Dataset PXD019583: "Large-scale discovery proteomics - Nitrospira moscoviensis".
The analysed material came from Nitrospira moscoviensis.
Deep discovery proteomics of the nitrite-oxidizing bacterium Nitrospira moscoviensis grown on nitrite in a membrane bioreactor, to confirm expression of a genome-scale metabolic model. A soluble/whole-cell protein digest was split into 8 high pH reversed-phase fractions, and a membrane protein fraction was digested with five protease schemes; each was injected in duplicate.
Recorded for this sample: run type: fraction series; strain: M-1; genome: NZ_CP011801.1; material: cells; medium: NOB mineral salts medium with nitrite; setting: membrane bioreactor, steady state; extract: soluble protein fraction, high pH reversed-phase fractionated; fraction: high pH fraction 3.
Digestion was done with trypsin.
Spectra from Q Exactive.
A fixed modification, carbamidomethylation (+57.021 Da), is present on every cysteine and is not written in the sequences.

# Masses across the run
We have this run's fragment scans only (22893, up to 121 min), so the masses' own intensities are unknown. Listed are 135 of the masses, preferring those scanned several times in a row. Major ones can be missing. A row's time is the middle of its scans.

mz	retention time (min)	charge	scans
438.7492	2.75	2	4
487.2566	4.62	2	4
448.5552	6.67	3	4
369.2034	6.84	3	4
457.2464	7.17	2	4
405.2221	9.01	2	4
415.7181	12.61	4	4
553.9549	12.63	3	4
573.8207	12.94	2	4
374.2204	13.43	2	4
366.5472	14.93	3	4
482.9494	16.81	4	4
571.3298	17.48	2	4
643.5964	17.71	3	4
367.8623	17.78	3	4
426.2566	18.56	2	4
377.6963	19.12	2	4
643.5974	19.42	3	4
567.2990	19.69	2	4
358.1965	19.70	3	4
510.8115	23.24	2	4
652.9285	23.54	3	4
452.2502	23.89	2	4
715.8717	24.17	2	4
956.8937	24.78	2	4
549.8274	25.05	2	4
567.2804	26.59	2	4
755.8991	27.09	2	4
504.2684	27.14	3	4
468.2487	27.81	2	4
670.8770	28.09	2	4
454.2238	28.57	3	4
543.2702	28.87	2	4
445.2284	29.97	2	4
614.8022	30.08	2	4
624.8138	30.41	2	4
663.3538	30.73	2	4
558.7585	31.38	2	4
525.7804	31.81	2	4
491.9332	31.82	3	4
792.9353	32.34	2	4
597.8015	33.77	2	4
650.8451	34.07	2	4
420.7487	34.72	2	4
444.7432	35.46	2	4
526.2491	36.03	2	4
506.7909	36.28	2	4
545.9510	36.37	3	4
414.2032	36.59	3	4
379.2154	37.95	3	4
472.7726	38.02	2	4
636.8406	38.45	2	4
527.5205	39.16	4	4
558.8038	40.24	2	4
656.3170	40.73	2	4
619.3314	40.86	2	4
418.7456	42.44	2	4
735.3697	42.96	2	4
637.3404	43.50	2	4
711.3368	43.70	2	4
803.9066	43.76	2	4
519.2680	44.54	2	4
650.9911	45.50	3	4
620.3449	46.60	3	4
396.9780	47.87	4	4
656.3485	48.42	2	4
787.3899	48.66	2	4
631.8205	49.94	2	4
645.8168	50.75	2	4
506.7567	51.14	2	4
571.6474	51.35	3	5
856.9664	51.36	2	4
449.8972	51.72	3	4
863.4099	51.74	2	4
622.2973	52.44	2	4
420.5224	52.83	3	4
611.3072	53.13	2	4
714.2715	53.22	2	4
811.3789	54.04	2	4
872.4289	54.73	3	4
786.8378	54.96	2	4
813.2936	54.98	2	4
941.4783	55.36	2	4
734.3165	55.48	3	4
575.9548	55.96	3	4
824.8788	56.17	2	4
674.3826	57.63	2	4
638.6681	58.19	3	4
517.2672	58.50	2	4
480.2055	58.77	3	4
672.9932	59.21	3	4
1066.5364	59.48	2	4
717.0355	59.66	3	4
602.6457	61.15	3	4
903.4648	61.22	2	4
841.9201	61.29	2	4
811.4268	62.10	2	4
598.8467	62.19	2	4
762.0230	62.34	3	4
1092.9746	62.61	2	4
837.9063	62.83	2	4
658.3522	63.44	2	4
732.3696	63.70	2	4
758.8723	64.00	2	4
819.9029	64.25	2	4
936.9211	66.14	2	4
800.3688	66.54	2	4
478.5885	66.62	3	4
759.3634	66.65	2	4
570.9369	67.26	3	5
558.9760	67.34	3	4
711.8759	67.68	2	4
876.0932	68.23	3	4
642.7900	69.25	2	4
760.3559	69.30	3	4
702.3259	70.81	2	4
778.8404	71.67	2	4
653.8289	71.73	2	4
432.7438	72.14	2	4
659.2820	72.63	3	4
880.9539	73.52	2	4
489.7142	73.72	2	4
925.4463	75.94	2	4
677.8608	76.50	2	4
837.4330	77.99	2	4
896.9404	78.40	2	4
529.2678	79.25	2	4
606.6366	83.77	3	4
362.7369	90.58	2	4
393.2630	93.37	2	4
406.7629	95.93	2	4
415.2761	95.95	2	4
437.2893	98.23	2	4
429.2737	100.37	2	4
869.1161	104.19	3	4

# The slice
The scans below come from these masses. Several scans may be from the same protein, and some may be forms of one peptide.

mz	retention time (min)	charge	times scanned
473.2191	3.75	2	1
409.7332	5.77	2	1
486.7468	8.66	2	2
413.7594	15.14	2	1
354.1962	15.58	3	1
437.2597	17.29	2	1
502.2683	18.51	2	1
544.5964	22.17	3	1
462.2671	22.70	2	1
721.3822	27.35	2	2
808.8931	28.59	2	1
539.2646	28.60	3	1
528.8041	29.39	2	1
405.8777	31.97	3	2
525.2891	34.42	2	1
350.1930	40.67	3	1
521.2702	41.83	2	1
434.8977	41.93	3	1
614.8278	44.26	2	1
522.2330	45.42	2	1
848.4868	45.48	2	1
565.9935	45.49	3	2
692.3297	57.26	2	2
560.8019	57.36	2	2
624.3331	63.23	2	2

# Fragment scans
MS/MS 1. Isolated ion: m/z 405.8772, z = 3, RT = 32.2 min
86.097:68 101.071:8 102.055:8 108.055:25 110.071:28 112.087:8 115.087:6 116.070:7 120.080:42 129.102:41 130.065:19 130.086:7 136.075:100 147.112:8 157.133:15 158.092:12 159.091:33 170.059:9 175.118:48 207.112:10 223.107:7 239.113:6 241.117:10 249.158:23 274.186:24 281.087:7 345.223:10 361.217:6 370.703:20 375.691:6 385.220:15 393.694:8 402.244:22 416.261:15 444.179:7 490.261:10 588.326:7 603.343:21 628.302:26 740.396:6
Plausible peptides:
- ALRDGDWQVR: 90%
Assignments:
imm L/I	86.097
imm Q	101.071
imm R-NH3	112.087
a2	157.133
y1-NH3	158.092
imm W	159.091
y1	175.118
y2	274.186
y3-NH3	385.220
y3	402.244
int. RDGD	444.179
y4	588.326
b6	628.302

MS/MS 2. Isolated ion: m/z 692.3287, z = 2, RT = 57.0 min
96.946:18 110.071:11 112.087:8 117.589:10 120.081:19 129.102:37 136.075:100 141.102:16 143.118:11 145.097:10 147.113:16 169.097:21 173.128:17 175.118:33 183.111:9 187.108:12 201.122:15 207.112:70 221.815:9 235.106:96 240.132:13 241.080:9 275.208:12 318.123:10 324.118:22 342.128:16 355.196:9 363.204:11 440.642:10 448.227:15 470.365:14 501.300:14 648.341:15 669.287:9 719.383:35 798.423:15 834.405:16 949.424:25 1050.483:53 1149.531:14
Plausible peptides:
- YAVTDDASILCR: 99%
Assignments:
imm R-NH3	112.087
imm Y	136.075
int. VT-CO	173.128
y1	175.118
int. VT-H2O	183.111
int. VT	201.122
a2	207.112
b2	235.106
y2-NH3	318.123
y3	448.227
y5	648.341
y6	719.383
y7	834.405
y8	949.424
y9	1050.483
y10	1149.531

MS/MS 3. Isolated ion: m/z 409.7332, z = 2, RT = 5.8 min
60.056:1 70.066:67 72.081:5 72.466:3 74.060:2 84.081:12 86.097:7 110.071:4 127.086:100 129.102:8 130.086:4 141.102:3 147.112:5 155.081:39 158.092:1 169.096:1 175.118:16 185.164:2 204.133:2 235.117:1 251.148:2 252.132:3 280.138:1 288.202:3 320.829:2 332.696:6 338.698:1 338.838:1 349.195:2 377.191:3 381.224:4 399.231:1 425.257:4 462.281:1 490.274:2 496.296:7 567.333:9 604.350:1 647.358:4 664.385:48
Plausible peptides:
- GPPAAHLR: 99%
Assignments:
imm P	70.066
imm L/I	86.097
imm H	110.071
a2	127.086
int. PA-CO	141.102
b2	155.081
y1-NH3	158.092
int. PA	169.096
y1	175.118
int. HL	251.148
b3	252.132
int. AAH	280.138
y2	288.202
y6++	332.696
int. PAAH	377.191
y7++	381.224
y3	425.257
int. PAAHL	490.274
y4	496.296
y5	567.333
y6-NH3	647.358
y6	664.385

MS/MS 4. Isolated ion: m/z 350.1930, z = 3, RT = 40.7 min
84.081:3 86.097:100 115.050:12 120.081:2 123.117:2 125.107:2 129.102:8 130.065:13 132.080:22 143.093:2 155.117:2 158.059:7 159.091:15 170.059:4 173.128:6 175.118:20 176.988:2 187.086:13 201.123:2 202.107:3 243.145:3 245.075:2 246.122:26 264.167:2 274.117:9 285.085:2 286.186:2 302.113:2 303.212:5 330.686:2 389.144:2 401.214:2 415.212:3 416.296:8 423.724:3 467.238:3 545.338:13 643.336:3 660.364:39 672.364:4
Plausible peptides: unknown

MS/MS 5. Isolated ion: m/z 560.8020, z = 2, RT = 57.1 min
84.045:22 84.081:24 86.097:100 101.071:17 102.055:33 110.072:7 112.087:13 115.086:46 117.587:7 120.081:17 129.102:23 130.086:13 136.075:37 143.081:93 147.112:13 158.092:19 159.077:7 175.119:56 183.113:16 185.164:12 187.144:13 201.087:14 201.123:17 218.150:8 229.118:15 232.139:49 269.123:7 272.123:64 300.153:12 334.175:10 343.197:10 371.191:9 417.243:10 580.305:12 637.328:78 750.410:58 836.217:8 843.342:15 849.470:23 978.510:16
Plausible peptides:
- AAEVLGYLER: 99%
Assignments:
imm E-H2O	84.045
imm L/I	86.097
imm E	102.055
imm R-NH3	112.087
a2	115.086
imm Y	136.075
b2	143.081
y1-NH3	158.092
y1	175.119
int. AE	201.087
int. EV-CO	201.123
int. EV	229.118
b3	272.123
int. AEV	300.153
int. LGY	334.175
a4	343.197
b4	371.191
y3	417.243
y4	580.305
y5	637.328
y6	750.410
y7	849.470

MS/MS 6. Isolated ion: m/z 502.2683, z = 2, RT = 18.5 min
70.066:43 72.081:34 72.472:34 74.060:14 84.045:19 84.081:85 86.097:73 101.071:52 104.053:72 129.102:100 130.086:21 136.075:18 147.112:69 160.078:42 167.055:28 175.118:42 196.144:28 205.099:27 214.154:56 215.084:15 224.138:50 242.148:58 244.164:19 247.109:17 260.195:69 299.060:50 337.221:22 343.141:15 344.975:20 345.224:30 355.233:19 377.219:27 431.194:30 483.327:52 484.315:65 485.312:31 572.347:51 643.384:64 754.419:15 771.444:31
Plausible peptides:
- MTQAAGVAVR: 99%
Assignments:
imm V	72.081
imm T	74.060
imm Q-NH3	84.045
imm Q	101.071
imm M	104.053
y1	175.118
a2	205.099
b2-H2O	215.084
b3-H2O	343.141
y3	345.224
y6	572.347
y7	643.384
y8-NH3	754.419
y8	771.444

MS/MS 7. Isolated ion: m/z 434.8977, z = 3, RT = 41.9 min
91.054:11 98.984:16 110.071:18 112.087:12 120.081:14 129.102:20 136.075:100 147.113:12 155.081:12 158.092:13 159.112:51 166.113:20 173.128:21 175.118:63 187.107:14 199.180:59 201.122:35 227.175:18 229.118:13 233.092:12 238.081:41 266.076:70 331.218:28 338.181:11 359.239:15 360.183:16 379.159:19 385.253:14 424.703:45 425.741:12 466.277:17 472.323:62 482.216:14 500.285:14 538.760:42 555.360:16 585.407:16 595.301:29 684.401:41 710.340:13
Plausible peptides:
- ILLDECIDRR: 99%
Assignments:
imm R-NH3	112.087
y1-NH3	158.092
y2++	166.113
y1	175.118
a2	199.180
b2	227.175
y2	331.218
y5++	360.183
y6++	424.703
y7++	482.216
y8++	538.760
y9++	595.301

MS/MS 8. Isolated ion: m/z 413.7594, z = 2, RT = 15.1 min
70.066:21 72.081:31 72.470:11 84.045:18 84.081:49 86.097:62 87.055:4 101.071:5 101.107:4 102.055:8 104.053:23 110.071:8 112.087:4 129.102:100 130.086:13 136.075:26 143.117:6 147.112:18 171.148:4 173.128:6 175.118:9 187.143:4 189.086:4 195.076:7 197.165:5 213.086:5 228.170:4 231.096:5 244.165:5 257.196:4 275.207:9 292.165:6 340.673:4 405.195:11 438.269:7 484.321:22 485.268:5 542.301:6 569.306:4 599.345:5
Plausible peptides:
- VKDPLVR: 80%
Assignments:
imm P	70.066
imm V	72.081
imm K-NH3	84.081
imm L/I	86.097
imm K	101.107
imm R-NH3	112.087
y1	175.118
b2	228.170
y4	484.321
y5	599.345

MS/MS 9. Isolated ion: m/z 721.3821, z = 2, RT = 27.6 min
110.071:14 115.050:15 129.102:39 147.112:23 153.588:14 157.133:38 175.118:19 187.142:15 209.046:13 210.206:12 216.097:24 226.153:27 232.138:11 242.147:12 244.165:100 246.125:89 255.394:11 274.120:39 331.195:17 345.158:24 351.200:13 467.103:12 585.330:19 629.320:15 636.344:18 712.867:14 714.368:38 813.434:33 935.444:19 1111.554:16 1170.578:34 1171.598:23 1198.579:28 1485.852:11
Plausible peptides:
- TIRVDEVPSNSPK: 99%
Assignments:
y1-H2O	129.102
y1	147.112
a2	187.142
y2-H2O	226.153
y2	244.165
y3	331.195
b5	585.330
y6	629.320
parent-NH3++	712.867
b6	714.368
b7	813.434
b10	1111.554
b11	1198.579

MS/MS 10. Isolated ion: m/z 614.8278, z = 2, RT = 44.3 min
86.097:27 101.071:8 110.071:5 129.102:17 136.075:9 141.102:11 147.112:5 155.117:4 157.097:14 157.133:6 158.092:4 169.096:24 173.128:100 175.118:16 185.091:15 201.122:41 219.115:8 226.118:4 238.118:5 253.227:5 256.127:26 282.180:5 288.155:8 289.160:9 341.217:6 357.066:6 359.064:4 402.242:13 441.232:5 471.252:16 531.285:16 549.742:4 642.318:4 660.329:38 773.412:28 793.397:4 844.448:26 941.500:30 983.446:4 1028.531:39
Plausible peptides:
- TVSPAIEELGGR: 99%
Assignments:
imm L/I	86.097
int. PA-CO	141.102
int. SP-CO	157.097
y1-NH3	158.092
int. PA	169.096
a2	173.128
y1	175.118
int. SP	185.091
b2	201.122
int. SPA-H2O	238.118
int. SPA	256.127
int. PAI	282.180
b3	288.155
y3	289.160
y4	402.242
y9++	471.252
y5	531.285
y6-H2O	642.318
y6	660.329
y7	773.412
y8	844.448
y9	941.500
y10	1028.531

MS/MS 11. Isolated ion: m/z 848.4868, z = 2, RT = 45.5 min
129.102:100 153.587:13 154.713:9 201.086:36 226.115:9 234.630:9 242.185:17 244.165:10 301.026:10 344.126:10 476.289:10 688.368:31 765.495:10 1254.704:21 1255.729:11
Plausible peptides:
- EAIKPLLKDPDMVVK: 90%
Assignments:
y1-H2O	129.102
b2	201.086
int. PDM	344.126
y4	476.289
y6	688.368
b7	765.495
y11	1254.704

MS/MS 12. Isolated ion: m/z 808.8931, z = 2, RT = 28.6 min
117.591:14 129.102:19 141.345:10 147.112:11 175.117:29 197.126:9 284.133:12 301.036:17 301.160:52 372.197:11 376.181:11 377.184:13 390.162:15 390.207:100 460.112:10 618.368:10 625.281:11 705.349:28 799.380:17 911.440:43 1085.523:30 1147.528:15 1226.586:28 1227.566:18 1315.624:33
Plausible peptides:
- GSRPAPVMDVTDQSR via the M+1 peak: 90%
Assignments:
y1	175.117
int. PV	197.126
b3-NH3	284.133
b3	301.160
y3-H2O	372.197
y3	390.207
y6	705.349
parent-H2O++	799.380
b9	911.440
y10	1147.528
b12	1226.586
y12	1315.624

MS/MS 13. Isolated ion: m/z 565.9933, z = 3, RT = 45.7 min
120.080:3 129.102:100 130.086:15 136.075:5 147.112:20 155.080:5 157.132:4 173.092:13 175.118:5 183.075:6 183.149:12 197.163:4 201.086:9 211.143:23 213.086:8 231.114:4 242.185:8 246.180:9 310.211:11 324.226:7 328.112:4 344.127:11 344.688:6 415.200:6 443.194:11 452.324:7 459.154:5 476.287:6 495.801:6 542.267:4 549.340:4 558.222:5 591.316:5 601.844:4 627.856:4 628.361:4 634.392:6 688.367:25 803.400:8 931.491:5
Same neutral mass as scan 11, in a different charge state and at about the same time. Recurring here: scan 11's b2, y4 and y6.
Plausible peptides:
- EAIKPLLKDPDMVVK: 99%
Assignments:
y1-H2O	129.102
y1-NH3	130.086
y1	147.112
a2	173.092
b2-H2O	183.075
b2	201.086
y2	246.180
int. PLL	324.226
int. DPD	328.112
int. PDM	344.127
y6++	344.688
int. PDMV	443.194
int. IKPL	452.324
int. DPDM	459.154
y4	476.287
b9-H2O++	495.801
y5	591.316
b11-H2O++	601.844
y11++	627.856
y11++ isotope	628.361
b6-H2O	634.392
y6	688.367
y7	803.400
y8	931.491

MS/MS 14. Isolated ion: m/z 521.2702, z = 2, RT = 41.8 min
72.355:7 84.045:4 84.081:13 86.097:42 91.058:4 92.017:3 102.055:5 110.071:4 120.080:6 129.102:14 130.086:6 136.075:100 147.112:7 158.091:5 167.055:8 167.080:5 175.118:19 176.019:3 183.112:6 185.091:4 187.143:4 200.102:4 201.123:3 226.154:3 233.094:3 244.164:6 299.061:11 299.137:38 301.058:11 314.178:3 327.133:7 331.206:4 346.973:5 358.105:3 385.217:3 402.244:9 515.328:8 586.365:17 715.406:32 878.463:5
Plausible peptides:
- YYEALAGVR: 99%
Assignments:
imm E-H2O	84.045
imm L/I	86.097
imm E	102.055
imm Y	136.075
y1-NH3	158.091
y1	175.118
a2	299.137
y3-NH3	314.178
b2	327.133
y3	331.206
y4-NH3	385.217
y4	402.244
y5	515.328
y6	586.365
y7	715.406
y8	878.463

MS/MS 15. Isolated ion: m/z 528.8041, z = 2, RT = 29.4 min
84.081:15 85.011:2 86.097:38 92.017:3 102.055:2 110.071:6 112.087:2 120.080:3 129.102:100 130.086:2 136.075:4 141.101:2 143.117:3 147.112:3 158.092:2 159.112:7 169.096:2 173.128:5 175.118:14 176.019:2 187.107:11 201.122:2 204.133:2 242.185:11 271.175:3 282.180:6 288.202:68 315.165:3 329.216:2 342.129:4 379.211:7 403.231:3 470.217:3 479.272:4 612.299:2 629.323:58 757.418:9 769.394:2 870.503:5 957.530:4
Plausible peptides:
- VSLKPEDLR: 99%
Assignments:
imm K-NH3	84.081
imm L/I	86.097
imm E	102.055
imm R-NH3	112.087
y1-NH3	158.092
a2	159.112
b2-H2O	169.096
int. SL-CO	173.128
y1	175.118
b2	187.107
int. SL	201.122
int. LK	242.185
y2-NH3	271.175
b3-H2O	282.180
y2	288.202
y5++	315.165
int. SLK	329.216
int. PED	342.129
y6++	379.211
y3	403.231
y8++	479.272
y5-NH3	612.299
y5	629.323
y6	757.418
y7	870.503
y8	957.530

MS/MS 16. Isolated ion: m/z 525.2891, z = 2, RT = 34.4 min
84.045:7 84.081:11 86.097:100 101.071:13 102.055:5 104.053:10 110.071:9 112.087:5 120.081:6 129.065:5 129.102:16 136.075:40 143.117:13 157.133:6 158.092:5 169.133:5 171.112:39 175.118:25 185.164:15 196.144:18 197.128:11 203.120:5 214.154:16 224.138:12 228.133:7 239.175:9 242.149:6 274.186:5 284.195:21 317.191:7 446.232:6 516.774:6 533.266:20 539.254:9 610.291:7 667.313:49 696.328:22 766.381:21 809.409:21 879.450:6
Plausible peptides:
- VALVGAGYSGR: 99%
Assignments:
imm L/I	86.097
int. GA-CO	101.071
imm R-NH3	112.087
int. GA	129.065
imm Y	136.075
a2	143.117
y1-NH3	158.092
b2	171.112
y1	175.118
int. VGA	228.133
b3	284.195
parent-NH3++	516.774
y5	539.254
y6	610.291
y7	667.313
y8	766.381

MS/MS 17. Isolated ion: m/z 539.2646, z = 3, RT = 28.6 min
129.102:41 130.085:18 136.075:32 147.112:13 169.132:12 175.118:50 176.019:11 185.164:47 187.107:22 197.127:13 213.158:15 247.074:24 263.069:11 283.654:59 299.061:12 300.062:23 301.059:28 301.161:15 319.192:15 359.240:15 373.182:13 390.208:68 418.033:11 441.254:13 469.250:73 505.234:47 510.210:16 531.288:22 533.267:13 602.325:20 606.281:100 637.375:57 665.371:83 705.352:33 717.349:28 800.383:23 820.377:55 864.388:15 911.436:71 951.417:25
Plausible peptides:
- GSRPAPVMDVTDQSR: 99%
Assignments:
int. PV-CO	169.132
y1	175.118
int. PV	197.127
int. MD	247.074
b6++	283.654
b3	301.161
y3-NH3	373.182
y3	390.208
a5	441.254
b5	469.250
y4	505.234
y5	606.281
a7	637.375
b7	665.371
y6	705.352
y7	820.377
b9	911.436
y8	951.417
Probable second peptide in the scan: LVM(+15.99)DAGDIAR, charge 2, m/z 538.77; its peaks: b2 213.158, y3 359.240, y5 531.288, y6 602.325, y7 717.349, y8 864.388

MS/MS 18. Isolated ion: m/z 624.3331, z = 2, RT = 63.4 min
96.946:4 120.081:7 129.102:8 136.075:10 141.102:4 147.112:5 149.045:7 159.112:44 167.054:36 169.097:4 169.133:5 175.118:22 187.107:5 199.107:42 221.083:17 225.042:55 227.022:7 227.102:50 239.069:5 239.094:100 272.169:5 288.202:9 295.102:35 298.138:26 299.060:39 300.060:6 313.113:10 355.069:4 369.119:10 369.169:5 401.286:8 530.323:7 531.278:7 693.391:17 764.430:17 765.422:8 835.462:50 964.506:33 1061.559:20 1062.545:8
Plausible peptides:
- SVPEAAYEILR: 99%
Assignments:
imm Y	136.075
a2	159.112
b2-H2O	169.097
y1	175.118
b2	187.107
y2	288.202
int. PEA	298.138
y3	401.286
y4	530.323
y9++	531.278
y5	693.391
y6	764.430
y7	835.462
y8	964.506
y9	1061.559

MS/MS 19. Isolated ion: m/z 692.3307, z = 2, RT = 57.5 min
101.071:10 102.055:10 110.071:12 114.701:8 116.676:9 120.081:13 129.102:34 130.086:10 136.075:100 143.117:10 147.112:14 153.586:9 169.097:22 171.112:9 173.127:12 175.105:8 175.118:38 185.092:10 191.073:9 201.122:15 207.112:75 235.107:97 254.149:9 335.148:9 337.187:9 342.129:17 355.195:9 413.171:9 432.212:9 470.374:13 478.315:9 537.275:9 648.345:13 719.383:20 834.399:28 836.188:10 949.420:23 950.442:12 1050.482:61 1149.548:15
The same precursor as scan 2 and at about the same time. Recurring here: scan 2's b2, y1, y5, y6, y7, y9 and y10.
Plausible peptides:
- YAVTDDASILCR: 99%
Assignments:
imm Y	136.075
int. AV-CO	143.117
int. AV	171.112
int. VT-CO	173.127
y1	175.118
int. VT	201.122
a2	207.112
b2	235.107
y2	335.148
y5	648.345
y6	719.383
y7	834.399
y9	1050.482
y10	1149.548

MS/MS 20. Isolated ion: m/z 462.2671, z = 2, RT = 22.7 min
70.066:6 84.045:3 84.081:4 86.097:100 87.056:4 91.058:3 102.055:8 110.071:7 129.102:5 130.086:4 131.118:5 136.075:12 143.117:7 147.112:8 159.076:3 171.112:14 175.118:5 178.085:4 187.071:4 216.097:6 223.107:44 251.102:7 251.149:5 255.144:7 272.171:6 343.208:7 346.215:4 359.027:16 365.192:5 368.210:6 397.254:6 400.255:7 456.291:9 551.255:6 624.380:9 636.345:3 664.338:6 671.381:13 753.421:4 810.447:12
Plausible peptides:
- LGEGGLHIK: 99%
Assignments:
imm E-H2O	84.045
imm K-NH3	84.081
imm L/I	86.097
imm E	102.055
imm H	110.071
y1-H2O	129.102
y1-NH3	130.086
a2	143.117
y1	147.112
int. GE-CO	159.076
b2	171.112
int. GE	187.071
int. LH	251.149
int. GGLH	365.192
y7-H2O++	368.210
y3	397.254
y6	624.380
a7	636.345
b7	664.338
y7	753.421
y8	810.447

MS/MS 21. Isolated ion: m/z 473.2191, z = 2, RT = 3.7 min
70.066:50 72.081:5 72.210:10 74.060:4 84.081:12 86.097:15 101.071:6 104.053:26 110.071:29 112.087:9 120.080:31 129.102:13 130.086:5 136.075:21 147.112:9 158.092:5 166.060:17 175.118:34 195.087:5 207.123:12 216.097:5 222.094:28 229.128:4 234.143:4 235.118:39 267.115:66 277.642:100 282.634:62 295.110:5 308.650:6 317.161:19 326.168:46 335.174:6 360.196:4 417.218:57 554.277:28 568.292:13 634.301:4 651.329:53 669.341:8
Plausible peptides:
- MYPHGGQR: 99%
Assignments:
imm P	70.066
imm Q	101.071
imm M	104.053
imm H	110.071
imm R-NH3	112.087
imm Y	136.075
y1-NH3	158.092
y1	175.118
int. HG	195.087
int. PH-CO	207.123
int. PH	235.118
a2	267.115
y5++	277.642
b2	295.110
y6++	326.168
y3	360.196
y4	417.218
y5	554.277
y6-NH3	634.301
y6	651.329

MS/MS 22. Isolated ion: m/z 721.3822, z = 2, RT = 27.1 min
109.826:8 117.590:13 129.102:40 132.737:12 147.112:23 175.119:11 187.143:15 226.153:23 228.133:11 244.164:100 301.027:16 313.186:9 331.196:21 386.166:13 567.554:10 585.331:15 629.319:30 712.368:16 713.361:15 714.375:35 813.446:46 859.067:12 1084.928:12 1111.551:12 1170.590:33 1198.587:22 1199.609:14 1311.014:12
The same precursor as scan 9 and at about the same time. Recurring here: scan 9's b5, b6, b7, b11, y1, y2, y3 and y6.
Plausible peptides:
- TIRVDEVPSNSPK: 99%
Assignments:
y1-H2O	129.102
y1	147.112
a2	187.143
y2-H2O	226.153
y2	244.164
y3-H2O	313.186
y3	331.196
int. PSNS	386.166
b5	585.331
y6	629.319
parent-H2O++	712.368
b6	714.375
b7	813.446
b11	1198.587

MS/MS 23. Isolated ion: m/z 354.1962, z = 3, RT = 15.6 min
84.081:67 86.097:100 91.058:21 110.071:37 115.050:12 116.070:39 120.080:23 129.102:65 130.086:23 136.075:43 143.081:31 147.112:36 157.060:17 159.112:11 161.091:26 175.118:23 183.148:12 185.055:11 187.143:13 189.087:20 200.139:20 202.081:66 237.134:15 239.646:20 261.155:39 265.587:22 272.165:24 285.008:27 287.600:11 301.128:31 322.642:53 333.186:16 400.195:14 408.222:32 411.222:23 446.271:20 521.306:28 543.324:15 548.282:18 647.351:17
Plausible peptides:
- VSNIVHYTK: 99%
Assignments:
imm K-NH3	84.081
imm L/I	86.097
imm H	110.071
y2-NH3++	116.070
y1-H2O	129.102
y1-NH3	130.086
imm Y	136.075
y1	147.112
a2	159.112
int. VHY	400.195
y3	411.222
y4	548.282
y5	647.351

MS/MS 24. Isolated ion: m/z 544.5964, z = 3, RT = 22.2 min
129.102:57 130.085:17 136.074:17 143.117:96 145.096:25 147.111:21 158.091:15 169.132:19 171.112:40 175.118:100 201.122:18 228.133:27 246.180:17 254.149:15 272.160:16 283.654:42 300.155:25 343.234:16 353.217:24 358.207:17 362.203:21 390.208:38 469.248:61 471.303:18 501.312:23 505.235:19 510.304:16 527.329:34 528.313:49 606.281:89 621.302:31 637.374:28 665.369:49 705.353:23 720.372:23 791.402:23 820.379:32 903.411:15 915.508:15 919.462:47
Relative to scan 17, the neutral mass is about 16.00 Da heavier. Shared peaks include that scan's b6++, b7, y1, y3, y4, y5, y6 and y7.
Plausible peptides:
- GSRPAPVM(+15.99)DVTDQSR: 99%
Assignments:
y1-NH3	158.091
y1	175.118
b6++	283.654
y3	390.208
b5	469.248
y4	505.235
y5	606.281
a7	637.374
b7	665.369
y6	705.353
y7	820.379
y8-CH4SO	903.411

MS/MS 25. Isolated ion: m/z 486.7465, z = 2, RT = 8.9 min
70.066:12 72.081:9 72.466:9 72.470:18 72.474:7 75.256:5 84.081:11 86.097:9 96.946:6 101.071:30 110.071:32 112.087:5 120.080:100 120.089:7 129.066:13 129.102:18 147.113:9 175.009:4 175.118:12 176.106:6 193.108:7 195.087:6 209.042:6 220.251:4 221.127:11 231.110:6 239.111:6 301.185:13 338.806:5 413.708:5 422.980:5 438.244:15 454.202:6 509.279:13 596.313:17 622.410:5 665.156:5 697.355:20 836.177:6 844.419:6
Plausible peptides:
- GAFTSAHGPK: 99%
Assignments:
imm P	70.066
imm K-NH3	84.081
a2	101.071
imm H	110.071
imm F	120.080
b2	129.066
y1-H2O	129.102
y1	147.113
int. HG	195.087
y3	301.185
y8-H2O++	413.708
y4	438.244
y5	509.279
y6	596.313
y7	697.355
y8	844.419

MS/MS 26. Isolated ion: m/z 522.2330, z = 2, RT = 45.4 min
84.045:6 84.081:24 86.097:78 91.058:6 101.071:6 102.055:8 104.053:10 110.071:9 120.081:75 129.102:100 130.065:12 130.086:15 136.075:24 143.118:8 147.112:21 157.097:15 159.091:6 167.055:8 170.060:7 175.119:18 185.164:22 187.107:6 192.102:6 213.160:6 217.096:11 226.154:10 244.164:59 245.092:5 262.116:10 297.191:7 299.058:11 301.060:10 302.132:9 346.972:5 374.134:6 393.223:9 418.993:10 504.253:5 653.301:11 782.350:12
Plausible peptides:
- FNEMEFAR: 99%
Assignments:
imm E-H2O	84.045
imm E	102.055
imm M	104.053
imm F	120.081
y1	175.119
b2-NH3	245.092
b2	262.116
b3-NH3	374.134
y3	393.223
y4-H2O	504.253
y5	653.301
y6	782.350

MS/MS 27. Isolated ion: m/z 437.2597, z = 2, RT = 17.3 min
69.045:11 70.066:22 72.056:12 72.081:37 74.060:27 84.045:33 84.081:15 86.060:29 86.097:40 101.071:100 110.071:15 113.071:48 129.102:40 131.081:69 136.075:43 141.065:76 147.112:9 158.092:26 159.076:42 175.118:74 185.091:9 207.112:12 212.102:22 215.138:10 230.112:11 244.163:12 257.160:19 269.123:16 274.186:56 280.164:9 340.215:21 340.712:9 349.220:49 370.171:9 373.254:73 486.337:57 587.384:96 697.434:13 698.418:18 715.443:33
Plausible peptides:
- GTQTLVVR: 99%
Assignments:
imm V	72.081
imm T	74.060
imm Q-NH3	84.045
imm L/I	86.097
imm Q	101.071
a2	131.081
b2-H2O	141.065
y1-NH3	158.092
b2	159.076
y1	175.118
int. TQ-H2O	212.102
int. TL	215.138
int. TQ	230.112
y2-NH3	257.160
b3-H2O	269.123
y2	274.186
y6-H2O++	349.220
b4-H2O	370.171
y3	373.254
y4	486.337
y5	587.384
y6-H2O	697.434
y6-NH3	698.418
y6	715.443

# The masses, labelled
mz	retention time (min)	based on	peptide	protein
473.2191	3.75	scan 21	MYPHGGQR	Thiol:disulfide interchange protein DsbD N-terminal domain-containing protein (A0A0K2GIV7)
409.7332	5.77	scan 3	GPPAAHLR	Thiol:disulfide interchange protein DsbD N-terminal domain-containing protein (A0A0K2GIV7)
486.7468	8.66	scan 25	GAFTSAHGPK	yfhA
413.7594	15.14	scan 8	VKDPLVR (uncertain)	hisD, if the peptide is right
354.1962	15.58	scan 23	VSNIVHYTK	hisD
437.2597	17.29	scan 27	GTQTLVVR	Thiol:disulfide interchange protein DsbD N-terminal domain-containing protein (A0A0K2GIV7)
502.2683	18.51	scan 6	MTQAAGVAVR	asparagine synthase (glutamine-hydrolyzing) (A0A0K2GGN6)
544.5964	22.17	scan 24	GSRPAPVM(+15.99)DVTDQSR	HTH HARE-type domain-containing protein (A0A0K2G697)
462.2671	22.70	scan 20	LGEGGLHIK	HTH HARE-type domain-containing protein (A0A0K2G697)
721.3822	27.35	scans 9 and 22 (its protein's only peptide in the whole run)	TIRVDEVPSNSPK	Uncharacterized protein (A0A0K2G915) (rests on one peptide)
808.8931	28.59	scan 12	GSRPAPVMDVTDQSR via the M+1 peak	HTH HARE-type domain-containing protein (A0A0K2G697)
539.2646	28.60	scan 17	GSRPAPVMDVTDQSR	HTH HARE-type domain-containing protein (A0A0K2G697)
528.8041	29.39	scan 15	VSLKPEDLR	hisD
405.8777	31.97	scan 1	ALRDGDWQVR	HEAT repeat domain-containing protein (A0A0K2G9J4)
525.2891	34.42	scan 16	VALVGAGYSGR	Oxidoreductase domain protein (A0A0K2GG17)
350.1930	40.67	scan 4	no label	-
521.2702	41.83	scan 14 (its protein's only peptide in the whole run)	YYEALAGVR	Fido domain-containing protein (A0A0K2GIP9) (rests on one peptide)
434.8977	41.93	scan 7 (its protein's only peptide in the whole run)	ILLDECIDRR	DUF5615 domain-containing protein (A0A0K2GA65) (rests on one peptide)
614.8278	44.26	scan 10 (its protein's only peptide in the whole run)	TVSPAIEELGGR	Putative Glutathione transferase FosA (A0A0K2GJ72) (rests on one peptide)
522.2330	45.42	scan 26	FNEMEFAR	asparagine synthase (glutamine-hydrolyzing) (A0A0K2GGN6)
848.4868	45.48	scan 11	EAIKPLLKDPDMVVK	HEAT repeat domain-containing protein (A0A0K2G9J4)
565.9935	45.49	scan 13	EAIKPLLKDPDMVVK	HEAT repeat domain-containing protein (A0A0K2G9J4)
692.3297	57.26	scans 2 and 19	YAVTDDASILCR	Oxidoreductase domain protein (A0A0K2GG17)
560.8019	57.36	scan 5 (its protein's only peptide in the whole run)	AAEVLGYLER	histidine kinase (A0A0K2GGD8) (rests on one peptide)
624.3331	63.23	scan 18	SVPEAAYEILR	HTH HARE-type domain-containing protein (A0A0K2G697)

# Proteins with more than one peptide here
- Scans 1, 11 and 13: 2 peptides of HEAT repeat domain-containing protein (NITMOv2_1179, A0A0K2G9J4). These scans cover residues 94-103 and 238-252 of its 274 residues.
- Scans 2, 16 and 19: 2 peptides of Oxidoreductase domain protein (NITMOv2_3407, A0A0K2GG17). These scans cover residues 20-30 and 86-97 of its 426 residues.
- Scans 3, 21 and 27: 3 peptides of Thiol:disulfide interchange protein DsbD N-terminal domain-containing protein (NITMOv2_4501, A0A0K2GIV7). These scans cover residues 27-34, 119-126 and 130-137 of its 145 residues.
- Scans 6 and 26: 2 peptides of asparagine synthase (glutamine-hydrolyzing) (NITMOv2_3390, A0A0K2GGN6). These scans cover residues 287-294 and 492-501 of its 628 residues.
- Scans 12, 17, 18, 20 and 24: 3 peptides of HTH HARE-type domain-containing protein (NITMOv2_0042, A0A0K2G697). These scans cover residues 73-87, 100-110 and 125-133 of its 170 residues.
- Scans 15 and 23: 2 peptides of Histidinol dehydrogenase (hisD, A0A0K2G8J1). These scans cover residues 58-66 and 388-396 of its 427 residues. Scan 8 may belong here too.